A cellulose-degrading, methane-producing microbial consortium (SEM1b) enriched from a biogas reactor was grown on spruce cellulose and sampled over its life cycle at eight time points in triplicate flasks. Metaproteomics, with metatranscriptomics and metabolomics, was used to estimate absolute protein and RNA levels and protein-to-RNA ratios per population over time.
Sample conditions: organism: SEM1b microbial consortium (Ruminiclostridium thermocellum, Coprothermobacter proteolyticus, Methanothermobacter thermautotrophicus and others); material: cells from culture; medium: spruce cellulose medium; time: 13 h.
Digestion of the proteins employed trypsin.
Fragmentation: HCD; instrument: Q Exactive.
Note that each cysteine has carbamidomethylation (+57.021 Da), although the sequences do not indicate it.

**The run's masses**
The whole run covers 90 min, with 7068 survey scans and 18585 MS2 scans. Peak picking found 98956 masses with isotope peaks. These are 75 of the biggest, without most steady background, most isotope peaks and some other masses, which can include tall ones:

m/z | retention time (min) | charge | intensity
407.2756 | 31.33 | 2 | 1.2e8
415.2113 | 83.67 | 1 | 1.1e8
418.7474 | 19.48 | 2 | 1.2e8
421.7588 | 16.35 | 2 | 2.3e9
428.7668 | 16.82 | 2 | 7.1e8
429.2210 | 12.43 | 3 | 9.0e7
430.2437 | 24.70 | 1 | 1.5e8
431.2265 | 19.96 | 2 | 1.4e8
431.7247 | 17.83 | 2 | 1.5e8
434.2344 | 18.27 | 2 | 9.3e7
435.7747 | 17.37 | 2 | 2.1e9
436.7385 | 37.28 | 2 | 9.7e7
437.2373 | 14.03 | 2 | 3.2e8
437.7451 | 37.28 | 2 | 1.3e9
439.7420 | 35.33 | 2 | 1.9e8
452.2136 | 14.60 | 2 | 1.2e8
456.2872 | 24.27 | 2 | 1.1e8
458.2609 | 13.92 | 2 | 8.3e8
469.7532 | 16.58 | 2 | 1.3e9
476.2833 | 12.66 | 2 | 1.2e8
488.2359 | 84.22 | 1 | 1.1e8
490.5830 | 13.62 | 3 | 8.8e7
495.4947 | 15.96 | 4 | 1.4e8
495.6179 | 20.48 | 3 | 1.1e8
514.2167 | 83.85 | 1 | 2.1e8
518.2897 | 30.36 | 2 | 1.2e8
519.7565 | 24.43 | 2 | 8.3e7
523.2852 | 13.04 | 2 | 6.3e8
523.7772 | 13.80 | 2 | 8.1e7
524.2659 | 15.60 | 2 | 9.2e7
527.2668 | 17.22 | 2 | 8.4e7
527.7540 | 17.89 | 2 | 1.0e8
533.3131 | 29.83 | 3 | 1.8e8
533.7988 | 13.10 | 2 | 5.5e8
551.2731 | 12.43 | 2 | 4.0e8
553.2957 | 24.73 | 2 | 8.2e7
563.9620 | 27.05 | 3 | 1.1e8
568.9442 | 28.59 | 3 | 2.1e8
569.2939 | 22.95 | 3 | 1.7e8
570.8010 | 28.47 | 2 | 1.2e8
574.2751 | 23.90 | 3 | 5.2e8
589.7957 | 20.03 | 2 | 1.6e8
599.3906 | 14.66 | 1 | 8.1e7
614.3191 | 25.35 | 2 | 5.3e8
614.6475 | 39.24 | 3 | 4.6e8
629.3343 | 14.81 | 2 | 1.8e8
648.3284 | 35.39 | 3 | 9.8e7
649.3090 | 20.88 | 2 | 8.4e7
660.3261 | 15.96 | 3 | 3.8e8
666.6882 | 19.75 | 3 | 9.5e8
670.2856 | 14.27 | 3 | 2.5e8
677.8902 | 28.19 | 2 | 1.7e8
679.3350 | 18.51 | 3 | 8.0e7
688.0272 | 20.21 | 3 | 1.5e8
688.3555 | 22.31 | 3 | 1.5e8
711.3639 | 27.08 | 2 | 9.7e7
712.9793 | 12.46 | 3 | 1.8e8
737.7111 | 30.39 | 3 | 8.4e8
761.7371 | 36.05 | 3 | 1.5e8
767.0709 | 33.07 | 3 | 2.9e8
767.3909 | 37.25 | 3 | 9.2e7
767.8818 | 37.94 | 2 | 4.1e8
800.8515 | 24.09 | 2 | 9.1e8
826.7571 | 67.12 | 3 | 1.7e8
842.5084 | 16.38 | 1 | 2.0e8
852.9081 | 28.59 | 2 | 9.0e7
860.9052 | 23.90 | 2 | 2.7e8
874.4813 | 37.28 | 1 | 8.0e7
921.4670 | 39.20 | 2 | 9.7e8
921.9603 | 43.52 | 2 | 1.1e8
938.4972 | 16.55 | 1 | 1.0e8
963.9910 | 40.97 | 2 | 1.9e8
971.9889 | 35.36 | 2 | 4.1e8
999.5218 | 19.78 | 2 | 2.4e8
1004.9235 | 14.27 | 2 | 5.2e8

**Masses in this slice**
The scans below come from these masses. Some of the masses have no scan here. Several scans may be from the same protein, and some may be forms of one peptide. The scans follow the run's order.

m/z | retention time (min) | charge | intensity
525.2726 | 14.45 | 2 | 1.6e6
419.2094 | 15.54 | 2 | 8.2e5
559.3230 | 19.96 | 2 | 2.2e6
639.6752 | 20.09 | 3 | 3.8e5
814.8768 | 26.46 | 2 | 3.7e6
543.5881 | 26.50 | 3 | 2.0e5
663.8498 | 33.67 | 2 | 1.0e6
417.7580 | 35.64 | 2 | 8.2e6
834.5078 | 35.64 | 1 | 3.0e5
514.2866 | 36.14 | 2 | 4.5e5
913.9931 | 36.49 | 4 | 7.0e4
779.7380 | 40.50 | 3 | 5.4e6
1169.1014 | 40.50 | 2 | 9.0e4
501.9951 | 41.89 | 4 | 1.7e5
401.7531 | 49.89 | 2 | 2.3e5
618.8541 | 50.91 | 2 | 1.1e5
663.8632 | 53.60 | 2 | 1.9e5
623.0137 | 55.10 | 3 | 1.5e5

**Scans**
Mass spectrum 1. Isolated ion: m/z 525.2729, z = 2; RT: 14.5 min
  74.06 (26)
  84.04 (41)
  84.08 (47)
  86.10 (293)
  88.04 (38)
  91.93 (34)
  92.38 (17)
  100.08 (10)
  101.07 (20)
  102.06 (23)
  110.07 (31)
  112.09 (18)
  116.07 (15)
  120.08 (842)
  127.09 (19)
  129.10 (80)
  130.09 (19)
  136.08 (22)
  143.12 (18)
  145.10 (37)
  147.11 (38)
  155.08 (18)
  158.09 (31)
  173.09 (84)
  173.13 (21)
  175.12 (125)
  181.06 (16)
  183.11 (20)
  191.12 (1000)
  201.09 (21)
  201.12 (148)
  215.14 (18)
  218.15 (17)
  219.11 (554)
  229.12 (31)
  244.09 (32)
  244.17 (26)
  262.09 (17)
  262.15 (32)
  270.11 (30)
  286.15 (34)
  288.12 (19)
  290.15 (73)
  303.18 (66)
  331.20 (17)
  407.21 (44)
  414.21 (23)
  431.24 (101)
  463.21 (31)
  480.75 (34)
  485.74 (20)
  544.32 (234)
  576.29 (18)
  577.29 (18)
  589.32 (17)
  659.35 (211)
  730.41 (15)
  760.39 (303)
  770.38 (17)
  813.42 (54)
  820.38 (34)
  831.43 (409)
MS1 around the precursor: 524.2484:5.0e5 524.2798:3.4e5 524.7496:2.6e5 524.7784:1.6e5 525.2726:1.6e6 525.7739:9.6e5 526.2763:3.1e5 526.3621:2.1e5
Candidate sequences:
- AFATDIQQR (prob. 0.99)
Protein: Rubredoxin-type Fe(Cys)4 protein (TEPIRE1_0397, F4LU34, Tepidanaerobacter acetatoxydans)
Peak annotations:
y1: 175.12
y2: 303.18
y3: 431.24
y4: 544.32
y5: 659.35
y6: 760.39
y7: 831.43
b2: 219.11
b3: 290.15
y1-NH3: 158.09
y2-NH3: 286.15
y3-NH3: 414.21
y7-H2O: 813.42
y7-H2O++: 407.21
y8-H2O++: 480.75
a2: 191.12
AT-CO internal: 145.10
AT-H2O internal: 155.08
AT internal: 173.09
DI-CO internal: 201.12
DI internal: 229.12
ATD-H2O internal: 270.11
ATD internal: 288.12
T immonium: 74.06
Q-NH3 immonium: 84.04
L/I immonium: 86.10
D immonium: 88.04
Q immonium: 101.07
R-NH3 immonium: 112.09
F immonium: 120.08

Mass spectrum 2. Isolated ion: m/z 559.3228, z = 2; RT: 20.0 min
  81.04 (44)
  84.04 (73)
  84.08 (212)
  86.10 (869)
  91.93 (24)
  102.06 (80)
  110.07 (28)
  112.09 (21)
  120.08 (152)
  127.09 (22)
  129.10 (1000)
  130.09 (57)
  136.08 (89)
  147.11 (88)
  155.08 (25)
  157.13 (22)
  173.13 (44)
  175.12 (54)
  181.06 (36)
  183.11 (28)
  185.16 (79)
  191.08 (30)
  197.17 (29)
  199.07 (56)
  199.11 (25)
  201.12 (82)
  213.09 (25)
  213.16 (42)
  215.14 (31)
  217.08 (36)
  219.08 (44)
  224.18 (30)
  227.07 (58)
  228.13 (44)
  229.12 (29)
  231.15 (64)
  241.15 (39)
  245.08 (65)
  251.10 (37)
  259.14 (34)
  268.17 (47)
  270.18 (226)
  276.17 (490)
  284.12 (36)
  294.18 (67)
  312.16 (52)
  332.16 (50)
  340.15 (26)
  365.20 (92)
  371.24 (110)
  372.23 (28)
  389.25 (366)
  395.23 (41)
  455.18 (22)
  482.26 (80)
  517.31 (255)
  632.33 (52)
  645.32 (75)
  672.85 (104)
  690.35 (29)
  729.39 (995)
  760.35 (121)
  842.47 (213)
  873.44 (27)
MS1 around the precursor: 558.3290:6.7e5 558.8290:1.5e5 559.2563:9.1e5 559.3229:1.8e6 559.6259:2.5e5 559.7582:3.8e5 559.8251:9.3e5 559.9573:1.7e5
Candidate sequences: no peptide assigned
Some peaks fit a peptide that may have been co-isolated: EDIDYSTFK, 2+, precursor 559.25. Ions: y1 147.11, b2 245.08, y2 294.18, y3 395.23, y4 482.26, y5 645.32, y6 760.35, y7 873.44

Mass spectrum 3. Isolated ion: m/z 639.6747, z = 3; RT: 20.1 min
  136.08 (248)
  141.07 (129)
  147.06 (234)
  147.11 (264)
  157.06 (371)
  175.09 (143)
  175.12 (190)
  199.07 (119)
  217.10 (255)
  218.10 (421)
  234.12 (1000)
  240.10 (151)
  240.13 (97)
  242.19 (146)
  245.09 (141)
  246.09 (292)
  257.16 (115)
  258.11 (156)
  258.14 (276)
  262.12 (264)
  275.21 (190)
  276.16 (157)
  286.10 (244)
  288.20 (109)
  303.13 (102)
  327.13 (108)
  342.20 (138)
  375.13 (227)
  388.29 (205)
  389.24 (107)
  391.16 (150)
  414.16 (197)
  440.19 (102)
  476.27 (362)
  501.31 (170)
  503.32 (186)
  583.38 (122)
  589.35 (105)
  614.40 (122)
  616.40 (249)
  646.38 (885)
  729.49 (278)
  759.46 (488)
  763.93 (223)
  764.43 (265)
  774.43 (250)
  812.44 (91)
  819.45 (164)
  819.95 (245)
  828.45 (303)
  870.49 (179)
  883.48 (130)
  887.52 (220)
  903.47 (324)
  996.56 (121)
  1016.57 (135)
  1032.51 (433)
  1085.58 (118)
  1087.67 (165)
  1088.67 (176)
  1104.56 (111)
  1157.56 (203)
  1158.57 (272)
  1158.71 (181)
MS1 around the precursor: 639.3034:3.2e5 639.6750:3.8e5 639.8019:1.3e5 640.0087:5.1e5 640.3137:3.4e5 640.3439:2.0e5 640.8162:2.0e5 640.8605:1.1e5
Candidate sequences:
- NFEGSSHASSAILLDLKK (prob. 0.99)
Protein: DUF58 domain-containing protein (Cthe_1055, A3DEA8, Acetivibrio thermocellus)
Peak annotations:
y1: 147.11
y2: 275.21
y3: 388.29
y4: 503.32
y5: 616.40
y6: 729.49
y10: 1087.67
y11: 1158.71
y15++: 763.93
y16++: 828.45
b2: 262.12
b3: 391.16
y16-H2O++: 819.45
b2-NH3: 245.09
a2: 234.12
LLD internal: 342.20
y15++ 13C: 764.43
y16-H2O++ 13C: 819.95
y10 13C: 1088.67

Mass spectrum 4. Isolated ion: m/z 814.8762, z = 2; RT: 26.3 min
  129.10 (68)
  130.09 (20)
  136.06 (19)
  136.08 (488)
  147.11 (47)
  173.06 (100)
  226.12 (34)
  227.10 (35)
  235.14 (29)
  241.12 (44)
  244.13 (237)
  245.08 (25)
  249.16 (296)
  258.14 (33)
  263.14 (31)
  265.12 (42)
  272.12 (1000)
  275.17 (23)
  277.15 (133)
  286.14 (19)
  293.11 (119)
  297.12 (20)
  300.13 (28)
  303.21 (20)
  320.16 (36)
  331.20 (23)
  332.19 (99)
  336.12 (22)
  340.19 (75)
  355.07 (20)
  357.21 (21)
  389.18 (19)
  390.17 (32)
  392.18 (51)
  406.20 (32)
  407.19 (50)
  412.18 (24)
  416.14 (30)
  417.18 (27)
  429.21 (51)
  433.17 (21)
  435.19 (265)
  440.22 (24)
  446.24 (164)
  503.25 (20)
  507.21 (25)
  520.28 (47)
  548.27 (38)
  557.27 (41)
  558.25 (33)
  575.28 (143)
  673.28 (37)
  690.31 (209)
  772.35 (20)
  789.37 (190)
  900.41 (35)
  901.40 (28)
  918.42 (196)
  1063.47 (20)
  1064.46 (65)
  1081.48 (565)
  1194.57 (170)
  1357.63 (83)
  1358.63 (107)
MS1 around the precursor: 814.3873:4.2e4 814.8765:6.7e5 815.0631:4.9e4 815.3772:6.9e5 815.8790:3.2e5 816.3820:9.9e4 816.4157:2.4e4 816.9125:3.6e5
Candidate sequences:
- DGVYIYEIDENGNK (prob. 0.99)
Protein: Lipoprotein (Cthe_1828, A3DGH0, Acetivibrio thermocellus)
Peak annotations:
y1: 147.11
y7: 789.37
y8: 918.42
y9: 1081.48
y10: 1194.57
y11: 1357.63
b2: 173.06
b3: 272.12
b4: 435.19
b5: 548.27
y1-H2O: 129.10
y1-NH3: 130.09
y7-NH3: 772.35
y8-H2O: 900.41
y8-NH3: 901.40
y9-H2O: 1063.47
y9-NH3: 1064.46
b4-H2O: 417.18
a3: 244.13
a4: 407.19
a5: 520.28
VY-CO internal: 235.14
DE internal: 245.08
YI-CO internal: 249.16
VY internal: 263.14
YE-CO internal: 265.12
YI internal: 277.15
YE internal: 293.11
GVY internal: 320.16
IYE internal: 406.20
DENG internal: 416.14
YIY internal: 440.22
Y immonium: 136.08
y11 13C: 1358.63

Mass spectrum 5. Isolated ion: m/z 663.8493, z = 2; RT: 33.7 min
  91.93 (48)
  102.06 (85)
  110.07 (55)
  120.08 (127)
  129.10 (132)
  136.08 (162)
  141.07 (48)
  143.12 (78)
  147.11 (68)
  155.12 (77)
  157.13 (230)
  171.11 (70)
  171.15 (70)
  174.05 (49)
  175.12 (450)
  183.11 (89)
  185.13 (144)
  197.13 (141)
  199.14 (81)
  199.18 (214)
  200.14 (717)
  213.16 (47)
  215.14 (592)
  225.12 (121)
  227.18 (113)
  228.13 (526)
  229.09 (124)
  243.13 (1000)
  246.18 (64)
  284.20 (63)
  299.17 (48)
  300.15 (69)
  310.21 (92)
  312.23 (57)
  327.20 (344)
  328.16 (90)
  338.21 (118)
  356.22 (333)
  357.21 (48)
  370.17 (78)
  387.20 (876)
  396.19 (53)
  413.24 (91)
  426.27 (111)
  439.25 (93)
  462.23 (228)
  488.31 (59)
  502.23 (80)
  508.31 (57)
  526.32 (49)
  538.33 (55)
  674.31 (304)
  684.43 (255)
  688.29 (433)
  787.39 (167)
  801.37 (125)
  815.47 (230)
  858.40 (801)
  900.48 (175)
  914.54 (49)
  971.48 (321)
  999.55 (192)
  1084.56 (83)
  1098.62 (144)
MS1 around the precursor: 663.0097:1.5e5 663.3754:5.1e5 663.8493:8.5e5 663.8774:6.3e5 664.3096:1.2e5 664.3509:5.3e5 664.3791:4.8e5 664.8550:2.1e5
Candidate sequences:
- ELLIGIGEDPDR (prob. 0.99)
Protein: GTP cyclohydrolase 1 (folE, A3DHH6, Acetivibrio thermocellus)
Peak annotations:
y1: 175.12
y3: 387.20
y4: 502.23
y6: 688.29
y7: 801.37
y8: 858.40
y9: 971.48
y10: 1084.56
b2: 243.13
b3: 356.22
b5: 526.32
y3-NH3: 370.17
b2-H2O: 225.12
b3-H2O: 338.21
b5-H2O: 508.31
a1: 102.06
a2: 215.14
IG-CO internal: 143.12
IG internal: 171.11
LL-CO internal: 199.18
LL internal: 227.18
LIG internal: 284.20
IGE internal: 300.15
Probable second peptide in the scan: NIVVLLPDTGER, 2+, precursor 663.38. Ions: b2 228.13, b3 327.20, b4 426.27, y4 462.23, y6 674.31, y7 787.39, y8 900.48, y9 999.55, y10 1098.62

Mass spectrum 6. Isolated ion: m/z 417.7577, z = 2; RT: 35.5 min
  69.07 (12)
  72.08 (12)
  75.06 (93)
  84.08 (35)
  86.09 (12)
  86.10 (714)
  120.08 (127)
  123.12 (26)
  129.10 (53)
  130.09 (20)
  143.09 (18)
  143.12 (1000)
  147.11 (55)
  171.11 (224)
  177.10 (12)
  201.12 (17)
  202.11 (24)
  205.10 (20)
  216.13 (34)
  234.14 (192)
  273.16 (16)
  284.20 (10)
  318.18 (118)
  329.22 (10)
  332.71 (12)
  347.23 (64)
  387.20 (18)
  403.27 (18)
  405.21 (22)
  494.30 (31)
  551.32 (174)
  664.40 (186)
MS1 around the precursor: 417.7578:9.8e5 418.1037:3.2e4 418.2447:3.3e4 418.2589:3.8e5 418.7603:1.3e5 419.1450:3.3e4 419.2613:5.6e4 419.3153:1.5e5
Candidate sequences:
- GILGFLSK (prob. 0.95)
Protein: RNA-binding protein KhpB (jag, F4LV88, Tepidanaerobacter acetatoxydans)
Peak annotations:
y1: 147.11
y2: 234.14
y3: 347.23
y4: 494.30
y5: 551.32
y6: 664.40
y6++: 332.71
b2: 171.11
b3: 284.20
y1-H2O: 129.10
y1-NH3: 130.09
y2-H2O: 216.13
y3-H2O: 329.22
a2: 143.12
GF-CO internal: 177.10
LS internal: 201.12
GF internal: 205.10
LGF internal: 318.18
GFLS internal: 405.21
K-NH3 immonium: 84.08
L/I immonium: 86.10
F immonium: 120.08

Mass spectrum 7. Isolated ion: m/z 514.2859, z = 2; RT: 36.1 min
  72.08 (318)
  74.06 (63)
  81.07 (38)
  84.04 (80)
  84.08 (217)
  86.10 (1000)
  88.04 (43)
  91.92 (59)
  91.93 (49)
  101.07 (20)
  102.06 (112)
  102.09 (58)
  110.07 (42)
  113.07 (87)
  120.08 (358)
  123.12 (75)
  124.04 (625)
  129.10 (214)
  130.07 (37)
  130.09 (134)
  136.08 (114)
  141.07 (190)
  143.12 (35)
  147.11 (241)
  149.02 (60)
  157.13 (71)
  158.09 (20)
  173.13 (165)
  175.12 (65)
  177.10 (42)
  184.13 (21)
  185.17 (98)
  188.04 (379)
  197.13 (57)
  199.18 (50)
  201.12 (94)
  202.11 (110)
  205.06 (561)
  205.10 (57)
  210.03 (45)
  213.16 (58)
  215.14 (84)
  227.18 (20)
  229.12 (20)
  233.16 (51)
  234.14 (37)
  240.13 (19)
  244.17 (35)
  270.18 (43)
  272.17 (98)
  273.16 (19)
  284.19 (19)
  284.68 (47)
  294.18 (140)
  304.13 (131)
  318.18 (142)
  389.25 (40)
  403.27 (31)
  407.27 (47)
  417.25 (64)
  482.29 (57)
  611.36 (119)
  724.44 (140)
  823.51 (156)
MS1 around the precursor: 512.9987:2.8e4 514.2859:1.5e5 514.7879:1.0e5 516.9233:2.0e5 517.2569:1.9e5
Candidate sequences:
- GM(ox)VIGFIFK (prob. 0.90)
Protein: Lipoprotein (Cthe_1828, A3DGH0, Acetivibrio thermocellus)
Peak annotations:
y1: 147.11
y2: 294.18
y3: 407.27
y5: 611.36
y6: 724.44
y7: 823.51
b2: 205.06
b3: 304.13
y1-H2O: 129.10
y1-NH3: 130.09
y3-H2O: 389.25
b2-CH4SO: 141.07
b3-CH4SO: 240.13
p-CH4SO++: 482.29
GF-CO internal: 177.10
VI-CO internal: 185.17
GF internal: 205.10
VI internal: 213.16
VIG internal: 270.18
IGF internal: 318.18
VIGF internal: 417.25
V immonium: 72.08
K-NH3 immonium: 84.08
L/I immonium: 86.10
F immonium: 120.08

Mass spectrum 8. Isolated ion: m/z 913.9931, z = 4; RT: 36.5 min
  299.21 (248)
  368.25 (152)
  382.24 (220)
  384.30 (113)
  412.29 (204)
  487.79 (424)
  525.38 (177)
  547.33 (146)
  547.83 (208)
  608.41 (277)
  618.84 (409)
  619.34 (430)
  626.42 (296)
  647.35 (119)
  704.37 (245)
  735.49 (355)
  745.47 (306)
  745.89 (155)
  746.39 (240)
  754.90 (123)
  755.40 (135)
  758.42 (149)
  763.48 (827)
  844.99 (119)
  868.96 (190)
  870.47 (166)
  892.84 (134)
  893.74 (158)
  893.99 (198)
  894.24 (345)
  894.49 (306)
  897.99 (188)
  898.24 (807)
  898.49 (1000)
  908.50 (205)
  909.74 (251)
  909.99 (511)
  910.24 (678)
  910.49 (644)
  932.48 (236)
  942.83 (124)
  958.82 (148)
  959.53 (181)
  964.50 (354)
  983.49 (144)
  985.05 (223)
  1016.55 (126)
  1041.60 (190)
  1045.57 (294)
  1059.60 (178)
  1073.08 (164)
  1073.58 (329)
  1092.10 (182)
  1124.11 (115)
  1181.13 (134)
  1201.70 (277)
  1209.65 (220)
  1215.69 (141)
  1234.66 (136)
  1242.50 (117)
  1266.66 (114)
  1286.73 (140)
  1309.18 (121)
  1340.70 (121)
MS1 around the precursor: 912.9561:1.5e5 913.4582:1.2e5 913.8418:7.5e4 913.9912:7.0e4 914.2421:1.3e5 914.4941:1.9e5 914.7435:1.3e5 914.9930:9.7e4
Candidate sequences: unknown

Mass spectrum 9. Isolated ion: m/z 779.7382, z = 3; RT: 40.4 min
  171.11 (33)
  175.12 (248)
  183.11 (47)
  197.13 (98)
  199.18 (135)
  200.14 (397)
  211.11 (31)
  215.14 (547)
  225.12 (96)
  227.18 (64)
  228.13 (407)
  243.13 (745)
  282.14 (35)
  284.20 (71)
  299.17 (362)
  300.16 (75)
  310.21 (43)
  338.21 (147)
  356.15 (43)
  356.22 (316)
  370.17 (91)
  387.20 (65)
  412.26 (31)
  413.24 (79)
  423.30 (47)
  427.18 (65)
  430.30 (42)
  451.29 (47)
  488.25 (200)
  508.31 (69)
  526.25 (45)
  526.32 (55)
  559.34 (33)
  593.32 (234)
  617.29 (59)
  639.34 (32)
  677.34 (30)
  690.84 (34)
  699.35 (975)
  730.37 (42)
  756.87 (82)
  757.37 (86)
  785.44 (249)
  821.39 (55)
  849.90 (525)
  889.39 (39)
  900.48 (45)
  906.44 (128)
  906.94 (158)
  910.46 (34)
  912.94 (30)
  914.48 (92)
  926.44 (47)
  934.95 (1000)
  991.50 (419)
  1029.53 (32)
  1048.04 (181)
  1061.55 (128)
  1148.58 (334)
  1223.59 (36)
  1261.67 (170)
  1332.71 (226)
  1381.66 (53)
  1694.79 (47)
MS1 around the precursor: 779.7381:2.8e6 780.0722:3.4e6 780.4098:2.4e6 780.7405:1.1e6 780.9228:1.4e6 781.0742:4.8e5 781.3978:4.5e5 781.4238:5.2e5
Relative to scan 5, this peptide measures about 1010.51 Da heavier. Shared peaks include that scan's b2, b3, b5, y1 and y3.
Candidate sequences:
- ELLIGIGEDPDREGLLETPDR (prob. 0.99)
Protein: GTP cyclohydrolase 1 (folE, A3DHH6, Acetivibrio thermocellus)
Peak annotations:
y1: 175.12
y3: 387.20
y4: 488.25
y5: 617.29
y6: 730.37
y8: 900.48
y9: 1029.53
y10++: 593.32
y12++: 699.35
y13++: 756.87
y14++: 821.39
y15++: 849.90
y16++: 906.44
y17++: 934.95
y18++: 991.50
y19++: 1048.04
b2: 243.13
b3: 356.22
b5: 526.32
y3-NH3: 370.17
y12-NH3++: 690.84
y17-NH3++: 926.44
b2-H2O: 225.12
b3-H2O: 338.21
b4-H2O: 451.29
b5-H2O: 508.31
a2: 215.14
IG internal: 171.11
LL-CO internal: 199.18
LL internal: 227.18
GIG internal: 228.13
IGE-H2O internal: 282.14
LIG internal: 284.20
IGE internal: 300.16
EGLL internal: 413.24
y13++ 13C: 757.37
y16++ 13C: 906.94

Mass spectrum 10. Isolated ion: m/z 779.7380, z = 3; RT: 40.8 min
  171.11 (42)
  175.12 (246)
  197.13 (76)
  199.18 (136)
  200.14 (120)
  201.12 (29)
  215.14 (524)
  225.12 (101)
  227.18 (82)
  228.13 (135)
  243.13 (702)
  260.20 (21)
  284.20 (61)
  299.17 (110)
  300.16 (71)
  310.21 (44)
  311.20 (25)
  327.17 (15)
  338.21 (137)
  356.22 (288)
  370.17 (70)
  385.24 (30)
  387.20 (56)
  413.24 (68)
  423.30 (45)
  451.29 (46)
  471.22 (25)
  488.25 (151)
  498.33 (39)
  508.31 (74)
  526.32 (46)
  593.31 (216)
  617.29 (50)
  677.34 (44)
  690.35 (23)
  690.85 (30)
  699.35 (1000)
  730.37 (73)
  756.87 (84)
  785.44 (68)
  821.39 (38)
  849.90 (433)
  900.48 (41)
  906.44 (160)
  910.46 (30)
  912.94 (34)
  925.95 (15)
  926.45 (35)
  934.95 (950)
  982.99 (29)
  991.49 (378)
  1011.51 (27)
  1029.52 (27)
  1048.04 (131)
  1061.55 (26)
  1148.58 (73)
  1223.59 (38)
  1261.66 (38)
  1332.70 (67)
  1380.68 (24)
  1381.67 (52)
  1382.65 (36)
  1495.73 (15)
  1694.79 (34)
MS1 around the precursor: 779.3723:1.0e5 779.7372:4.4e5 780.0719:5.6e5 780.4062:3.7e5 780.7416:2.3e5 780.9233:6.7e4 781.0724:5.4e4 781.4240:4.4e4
The same precursor as scan 9 and at about the same time. Recurring here: that scan's y12++, y13++, y14++, y15++, y16++, y17++, y18++ and y19++.
Candidate sequences:
- ELLIGIGEDPDREGLLETPDR (prob. 0.99)
Protein: GTP cyclohydrolase 1 (folE, A3DHH6, Acetivibrio thermocellus)
Peak annotations:
y1: 175.12
y3: 387.20
y4: 488.25
y5: 617.29
y6: 730.37
y8: 900.48
y9: 1029.52
y10++: 593.31
y12++: 699.35
y13++: 756.87
y14++: 821.39
y15++: 849.90
y16++: 906.44
y17++: 934.95
y18++: 991.49
y19++: 1048.04
b2: 243.13
b3: 356.22
b5: 526.32
y3-NH3: 370.17
y4-NH3: 471.22
y9-H2O: 1011.51
y12-NH3: 1380.68
y12-H2O++: 690.35
y12-NH3++: 690.85
y17-H2O++: 925.95
b2-H2O: 225.12
b3-H2O: 338.21
b4-H2O: 451.29
b5-H2O: 508.31
a2: 215.14
a5: 498.33
IG internal: 171.11
LL-CO internal: 199.18
LL internal: 227.18
GIG internal: 228.13
LIG internal: 284.20
IGE internal: 300.16
EGLL internal: 413.24

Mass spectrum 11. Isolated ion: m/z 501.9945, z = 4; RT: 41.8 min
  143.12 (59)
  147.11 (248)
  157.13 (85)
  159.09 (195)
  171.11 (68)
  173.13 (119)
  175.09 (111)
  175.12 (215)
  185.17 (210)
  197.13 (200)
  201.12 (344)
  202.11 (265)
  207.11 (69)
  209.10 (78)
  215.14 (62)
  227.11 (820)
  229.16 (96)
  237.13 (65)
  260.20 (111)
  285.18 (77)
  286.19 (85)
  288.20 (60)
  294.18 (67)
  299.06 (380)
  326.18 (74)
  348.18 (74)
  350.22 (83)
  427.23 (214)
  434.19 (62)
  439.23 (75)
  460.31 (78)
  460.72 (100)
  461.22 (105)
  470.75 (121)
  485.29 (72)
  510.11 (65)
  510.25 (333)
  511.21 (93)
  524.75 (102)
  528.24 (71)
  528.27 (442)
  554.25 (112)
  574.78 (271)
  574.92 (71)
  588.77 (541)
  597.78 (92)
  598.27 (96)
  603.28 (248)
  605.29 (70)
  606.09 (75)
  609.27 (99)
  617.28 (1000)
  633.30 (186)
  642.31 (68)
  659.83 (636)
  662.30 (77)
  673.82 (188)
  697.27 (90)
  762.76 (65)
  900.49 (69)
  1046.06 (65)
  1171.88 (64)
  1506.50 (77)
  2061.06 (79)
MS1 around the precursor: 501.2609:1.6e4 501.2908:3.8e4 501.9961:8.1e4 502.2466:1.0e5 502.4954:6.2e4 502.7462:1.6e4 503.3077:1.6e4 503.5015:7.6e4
Candidate sequences: no peptide assigned

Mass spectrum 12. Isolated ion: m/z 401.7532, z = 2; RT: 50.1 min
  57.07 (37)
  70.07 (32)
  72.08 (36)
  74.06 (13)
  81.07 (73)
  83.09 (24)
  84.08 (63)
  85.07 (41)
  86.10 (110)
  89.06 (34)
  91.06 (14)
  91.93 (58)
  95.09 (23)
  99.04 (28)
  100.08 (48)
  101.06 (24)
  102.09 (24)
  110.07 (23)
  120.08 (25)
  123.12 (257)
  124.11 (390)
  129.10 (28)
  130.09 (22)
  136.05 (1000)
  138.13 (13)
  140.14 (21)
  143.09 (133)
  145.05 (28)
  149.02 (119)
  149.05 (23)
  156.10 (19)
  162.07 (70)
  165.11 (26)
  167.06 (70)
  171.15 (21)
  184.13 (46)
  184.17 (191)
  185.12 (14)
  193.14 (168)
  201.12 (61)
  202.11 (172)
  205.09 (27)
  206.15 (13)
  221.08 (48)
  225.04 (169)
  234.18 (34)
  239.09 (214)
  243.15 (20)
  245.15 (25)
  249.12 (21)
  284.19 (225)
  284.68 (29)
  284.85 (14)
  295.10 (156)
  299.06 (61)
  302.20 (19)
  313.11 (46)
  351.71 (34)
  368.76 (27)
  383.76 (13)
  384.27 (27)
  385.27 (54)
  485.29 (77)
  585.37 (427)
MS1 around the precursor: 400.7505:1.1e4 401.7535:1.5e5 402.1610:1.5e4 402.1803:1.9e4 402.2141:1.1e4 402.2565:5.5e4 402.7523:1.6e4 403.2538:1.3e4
Candidate sequences: not identified

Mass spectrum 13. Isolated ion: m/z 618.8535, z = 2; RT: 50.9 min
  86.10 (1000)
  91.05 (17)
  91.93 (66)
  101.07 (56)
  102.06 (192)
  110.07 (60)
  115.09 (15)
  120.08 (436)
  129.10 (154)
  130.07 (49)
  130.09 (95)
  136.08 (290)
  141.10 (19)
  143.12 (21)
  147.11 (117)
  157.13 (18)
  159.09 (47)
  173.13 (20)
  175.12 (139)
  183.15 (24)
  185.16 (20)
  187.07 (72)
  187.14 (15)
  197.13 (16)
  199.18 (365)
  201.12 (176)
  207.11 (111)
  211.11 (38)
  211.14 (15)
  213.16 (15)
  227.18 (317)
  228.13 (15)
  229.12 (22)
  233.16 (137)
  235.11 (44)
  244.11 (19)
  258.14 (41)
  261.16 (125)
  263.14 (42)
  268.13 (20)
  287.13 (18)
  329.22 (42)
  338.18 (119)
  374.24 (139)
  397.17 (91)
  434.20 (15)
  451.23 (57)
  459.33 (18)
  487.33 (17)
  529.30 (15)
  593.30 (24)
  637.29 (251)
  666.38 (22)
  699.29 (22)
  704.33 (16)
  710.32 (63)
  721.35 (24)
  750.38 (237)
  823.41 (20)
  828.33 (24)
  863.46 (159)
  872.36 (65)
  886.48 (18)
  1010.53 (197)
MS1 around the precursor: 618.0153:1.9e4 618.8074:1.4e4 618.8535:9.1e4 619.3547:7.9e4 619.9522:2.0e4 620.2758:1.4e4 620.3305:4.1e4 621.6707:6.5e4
Candidate sequences:
- LLFLIGEFER (prob. 0.99)
Protein: Na/Pi-cotransporter II-related protein (Cthe_2810, A3DJ80, Acetivibrio thermocellus)
Peak annotations:
y1: 175.12
y3: 451.23
y5: 637.29
y6: 750.38
y7: 863.46
y8: 1010.53
b2: 227.18
b3: 374.24
b4: 487.33
y2-NH3: 287.13
y3-NH3: 434.20
a2: 199.18
a4: 459.33
GE internal: 187.07
LF-CO internal: 233.16
LF internal: 261.16
L/I immonium: 86.10
E immonium: 102.06
F immonium: 120.08

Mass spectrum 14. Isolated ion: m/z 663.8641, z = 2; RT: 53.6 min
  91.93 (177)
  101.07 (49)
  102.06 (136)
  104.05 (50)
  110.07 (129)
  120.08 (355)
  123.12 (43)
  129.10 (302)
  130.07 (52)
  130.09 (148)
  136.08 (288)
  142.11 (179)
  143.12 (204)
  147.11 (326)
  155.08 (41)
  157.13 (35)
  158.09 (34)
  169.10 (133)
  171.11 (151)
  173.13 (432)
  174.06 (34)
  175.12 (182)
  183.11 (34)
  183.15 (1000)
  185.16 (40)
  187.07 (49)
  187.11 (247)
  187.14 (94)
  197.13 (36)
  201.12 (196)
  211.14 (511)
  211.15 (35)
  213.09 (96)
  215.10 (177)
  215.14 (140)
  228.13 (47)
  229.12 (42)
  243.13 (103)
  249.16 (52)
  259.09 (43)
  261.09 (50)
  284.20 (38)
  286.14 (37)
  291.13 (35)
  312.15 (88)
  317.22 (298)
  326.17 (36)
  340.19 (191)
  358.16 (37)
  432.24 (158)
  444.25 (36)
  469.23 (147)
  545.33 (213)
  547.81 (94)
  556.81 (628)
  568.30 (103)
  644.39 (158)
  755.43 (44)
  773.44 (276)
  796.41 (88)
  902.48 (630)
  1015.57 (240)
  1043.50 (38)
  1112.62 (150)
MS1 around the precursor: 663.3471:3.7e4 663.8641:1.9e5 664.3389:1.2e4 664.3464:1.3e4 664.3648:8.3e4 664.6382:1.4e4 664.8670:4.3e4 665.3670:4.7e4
Candidate sequences:
- VDPLEEVIDGLK (prob. 0.99)
Protein: Na/Pi-cotransporter II-related protein (Cthe_2810, A3DJ80, Acetivibrio thermocellus)
Peak annotations:
y1: 147.11
y3: 317.22
y4: 432.24
y5: 545.33
y6: 644.39
y7: 773.44
y8: 902.48
y9: 1015.57
y10: 1112.62
y10++: 556.81
b2: 215.10
b3: 312.15
y1-H2O: 129.10
y1-NH3: 130.09
y7-H2O: 755.43
y10-H2O++: 547.81
a2: 187.11
IDG internal: 286.14
DPL internal: 326.17
PLE internal: 340.19
EEV internal: 358.16
PLEE internal: 469.23
PLEEV internal: 568.30
E immonium: 102.06

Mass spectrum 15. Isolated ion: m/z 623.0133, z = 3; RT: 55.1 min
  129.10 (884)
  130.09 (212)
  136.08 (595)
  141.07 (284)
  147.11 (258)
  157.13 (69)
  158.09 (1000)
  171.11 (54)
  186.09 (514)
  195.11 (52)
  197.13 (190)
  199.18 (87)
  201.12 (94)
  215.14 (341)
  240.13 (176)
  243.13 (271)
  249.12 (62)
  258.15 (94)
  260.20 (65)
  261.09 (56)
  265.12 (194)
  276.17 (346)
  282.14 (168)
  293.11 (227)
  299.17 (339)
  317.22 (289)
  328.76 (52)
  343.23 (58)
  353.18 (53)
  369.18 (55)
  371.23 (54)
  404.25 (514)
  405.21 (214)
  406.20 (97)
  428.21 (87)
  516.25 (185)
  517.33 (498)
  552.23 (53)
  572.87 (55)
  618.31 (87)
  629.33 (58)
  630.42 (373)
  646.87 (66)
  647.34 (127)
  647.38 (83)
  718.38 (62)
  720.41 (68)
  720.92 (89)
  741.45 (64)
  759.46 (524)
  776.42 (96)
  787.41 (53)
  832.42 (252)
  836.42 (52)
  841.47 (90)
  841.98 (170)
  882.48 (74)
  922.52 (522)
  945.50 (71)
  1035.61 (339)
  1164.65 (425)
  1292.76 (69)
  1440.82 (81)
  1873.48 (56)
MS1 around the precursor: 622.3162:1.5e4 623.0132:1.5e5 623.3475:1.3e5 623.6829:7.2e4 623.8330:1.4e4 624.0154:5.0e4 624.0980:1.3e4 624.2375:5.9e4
Candidate sequences:
- NALEFKEIYEILSGIK (prob. 0.99)
Protein: DUF58 domain-containing protein (Cthe_1055, A3DEA8, Acetivibrio thermocellus)
Peak annotations:
y1: 147.11
y2: 260.20
y3: 317.22
y4: 404.25
y5: 517.33
y6: 630.42
y7: 759.46
y8: 922.52
y9: 1035.61
y10: 1164.65
y11++: 646.87
y12++: 720.41
y14++: 841.47
b2: 186.09
b3: 299.17
b4: 428.21
b7: 832.42
b8: 945.50
y1-H2O: 129.10
y1-NH3: 130.09
y7-H2O: 741.45
y7-H2O++: 371.23
y13-NH3++: 776.42
b3-NH3: 282.14
a2: 158.09
GI internal: 171.11
LS internal: 201.12
LE-CO internal: 215.14
KE-H2O internal: 240.13
LE internal: 243.13
KE internal: 258.15
YE-CO internal: 265.12
FK internal: 276.17
YE internal: 293.11
EFK internal: 405.21
EIY internal: 406.20
Y immonium: 136.08
y12++ 13C: 720.92
y14++ 13C: 841.98

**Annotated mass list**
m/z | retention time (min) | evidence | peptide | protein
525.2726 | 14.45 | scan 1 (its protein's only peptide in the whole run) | AFATDIQQR | Rubredoxin-type Fe(Cys)4 protein (F4LU34) (rests on one peptide)
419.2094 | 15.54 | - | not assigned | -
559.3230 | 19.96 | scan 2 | not assigned | -
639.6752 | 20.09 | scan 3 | NFEGSSHASSAILLDLKK | DUF58 domain-containing protein (A3DEA8)
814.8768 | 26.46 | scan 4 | DGVYIYEIDENGNK | Lipoprotein (A3DGH0)
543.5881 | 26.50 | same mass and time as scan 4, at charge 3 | DGVYIYEIDENGNK | Lipoprotein (A3DGH0)
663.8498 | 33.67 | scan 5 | ELLIGIGEDPDR | folE
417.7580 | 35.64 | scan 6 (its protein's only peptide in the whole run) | GILGFLSK | jag (rests on one peptide)
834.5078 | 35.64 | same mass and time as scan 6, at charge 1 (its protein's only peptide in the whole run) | GILGFLSK | jag (rests on one peptide)
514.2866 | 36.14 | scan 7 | GM(ox)VIGFIFK | Lipoprotein (A3DGH0)
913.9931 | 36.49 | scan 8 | not assigned | -
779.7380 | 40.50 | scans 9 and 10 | ELLIGIGEDPDREGLLETPDR | folE
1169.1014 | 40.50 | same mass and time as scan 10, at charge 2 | ELLIGIGEDPDREGLLETPDR | folE
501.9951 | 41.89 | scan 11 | not assigned | -
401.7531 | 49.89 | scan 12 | not assigned | -
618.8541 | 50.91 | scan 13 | LLFLIGEFER | Na/Pi-cotransporter II-related protein (A3DJ80)
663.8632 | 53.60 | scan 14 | VDPLEEVIDGLK | Na/Pi-cotransporter II-related protein (A3DJ80)
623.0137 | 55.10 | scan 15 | NALEFKEIYEILSGIK | DUF58 domain-containing protein (A3DEA8)

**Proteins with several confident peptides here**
- Scans 3 and 15: 2 peptides of DUF58 domain-containing protein (Cthe_1055, A3DEA8, Acetivibrio thermocellus). These scans cover residues 222-239 and 289-304 of its 402 residues.
- Scans 4 and 7: 2 peptides of Lipoprotein (Cthe_1828, A3DGH0, Acetivibrio thermocellus). These scans cover residues 160-182 of its 197 residues.
- Scans 5, 9 and 10: 2 peptides of GTP cyclohydrolase 1 (folE, A3DHH6, Acetivibrio thermocellus). These scans cover residues 13-33 of its 187 residues.
- Scans 13 and 14: 2 peptides of Na/Pi-cotransporter II-related protein (Cthe_2810, A3DJ80, Acetivibrio thermocellus). These scans cover residues 419-428 and 487-498 of its 584 residues.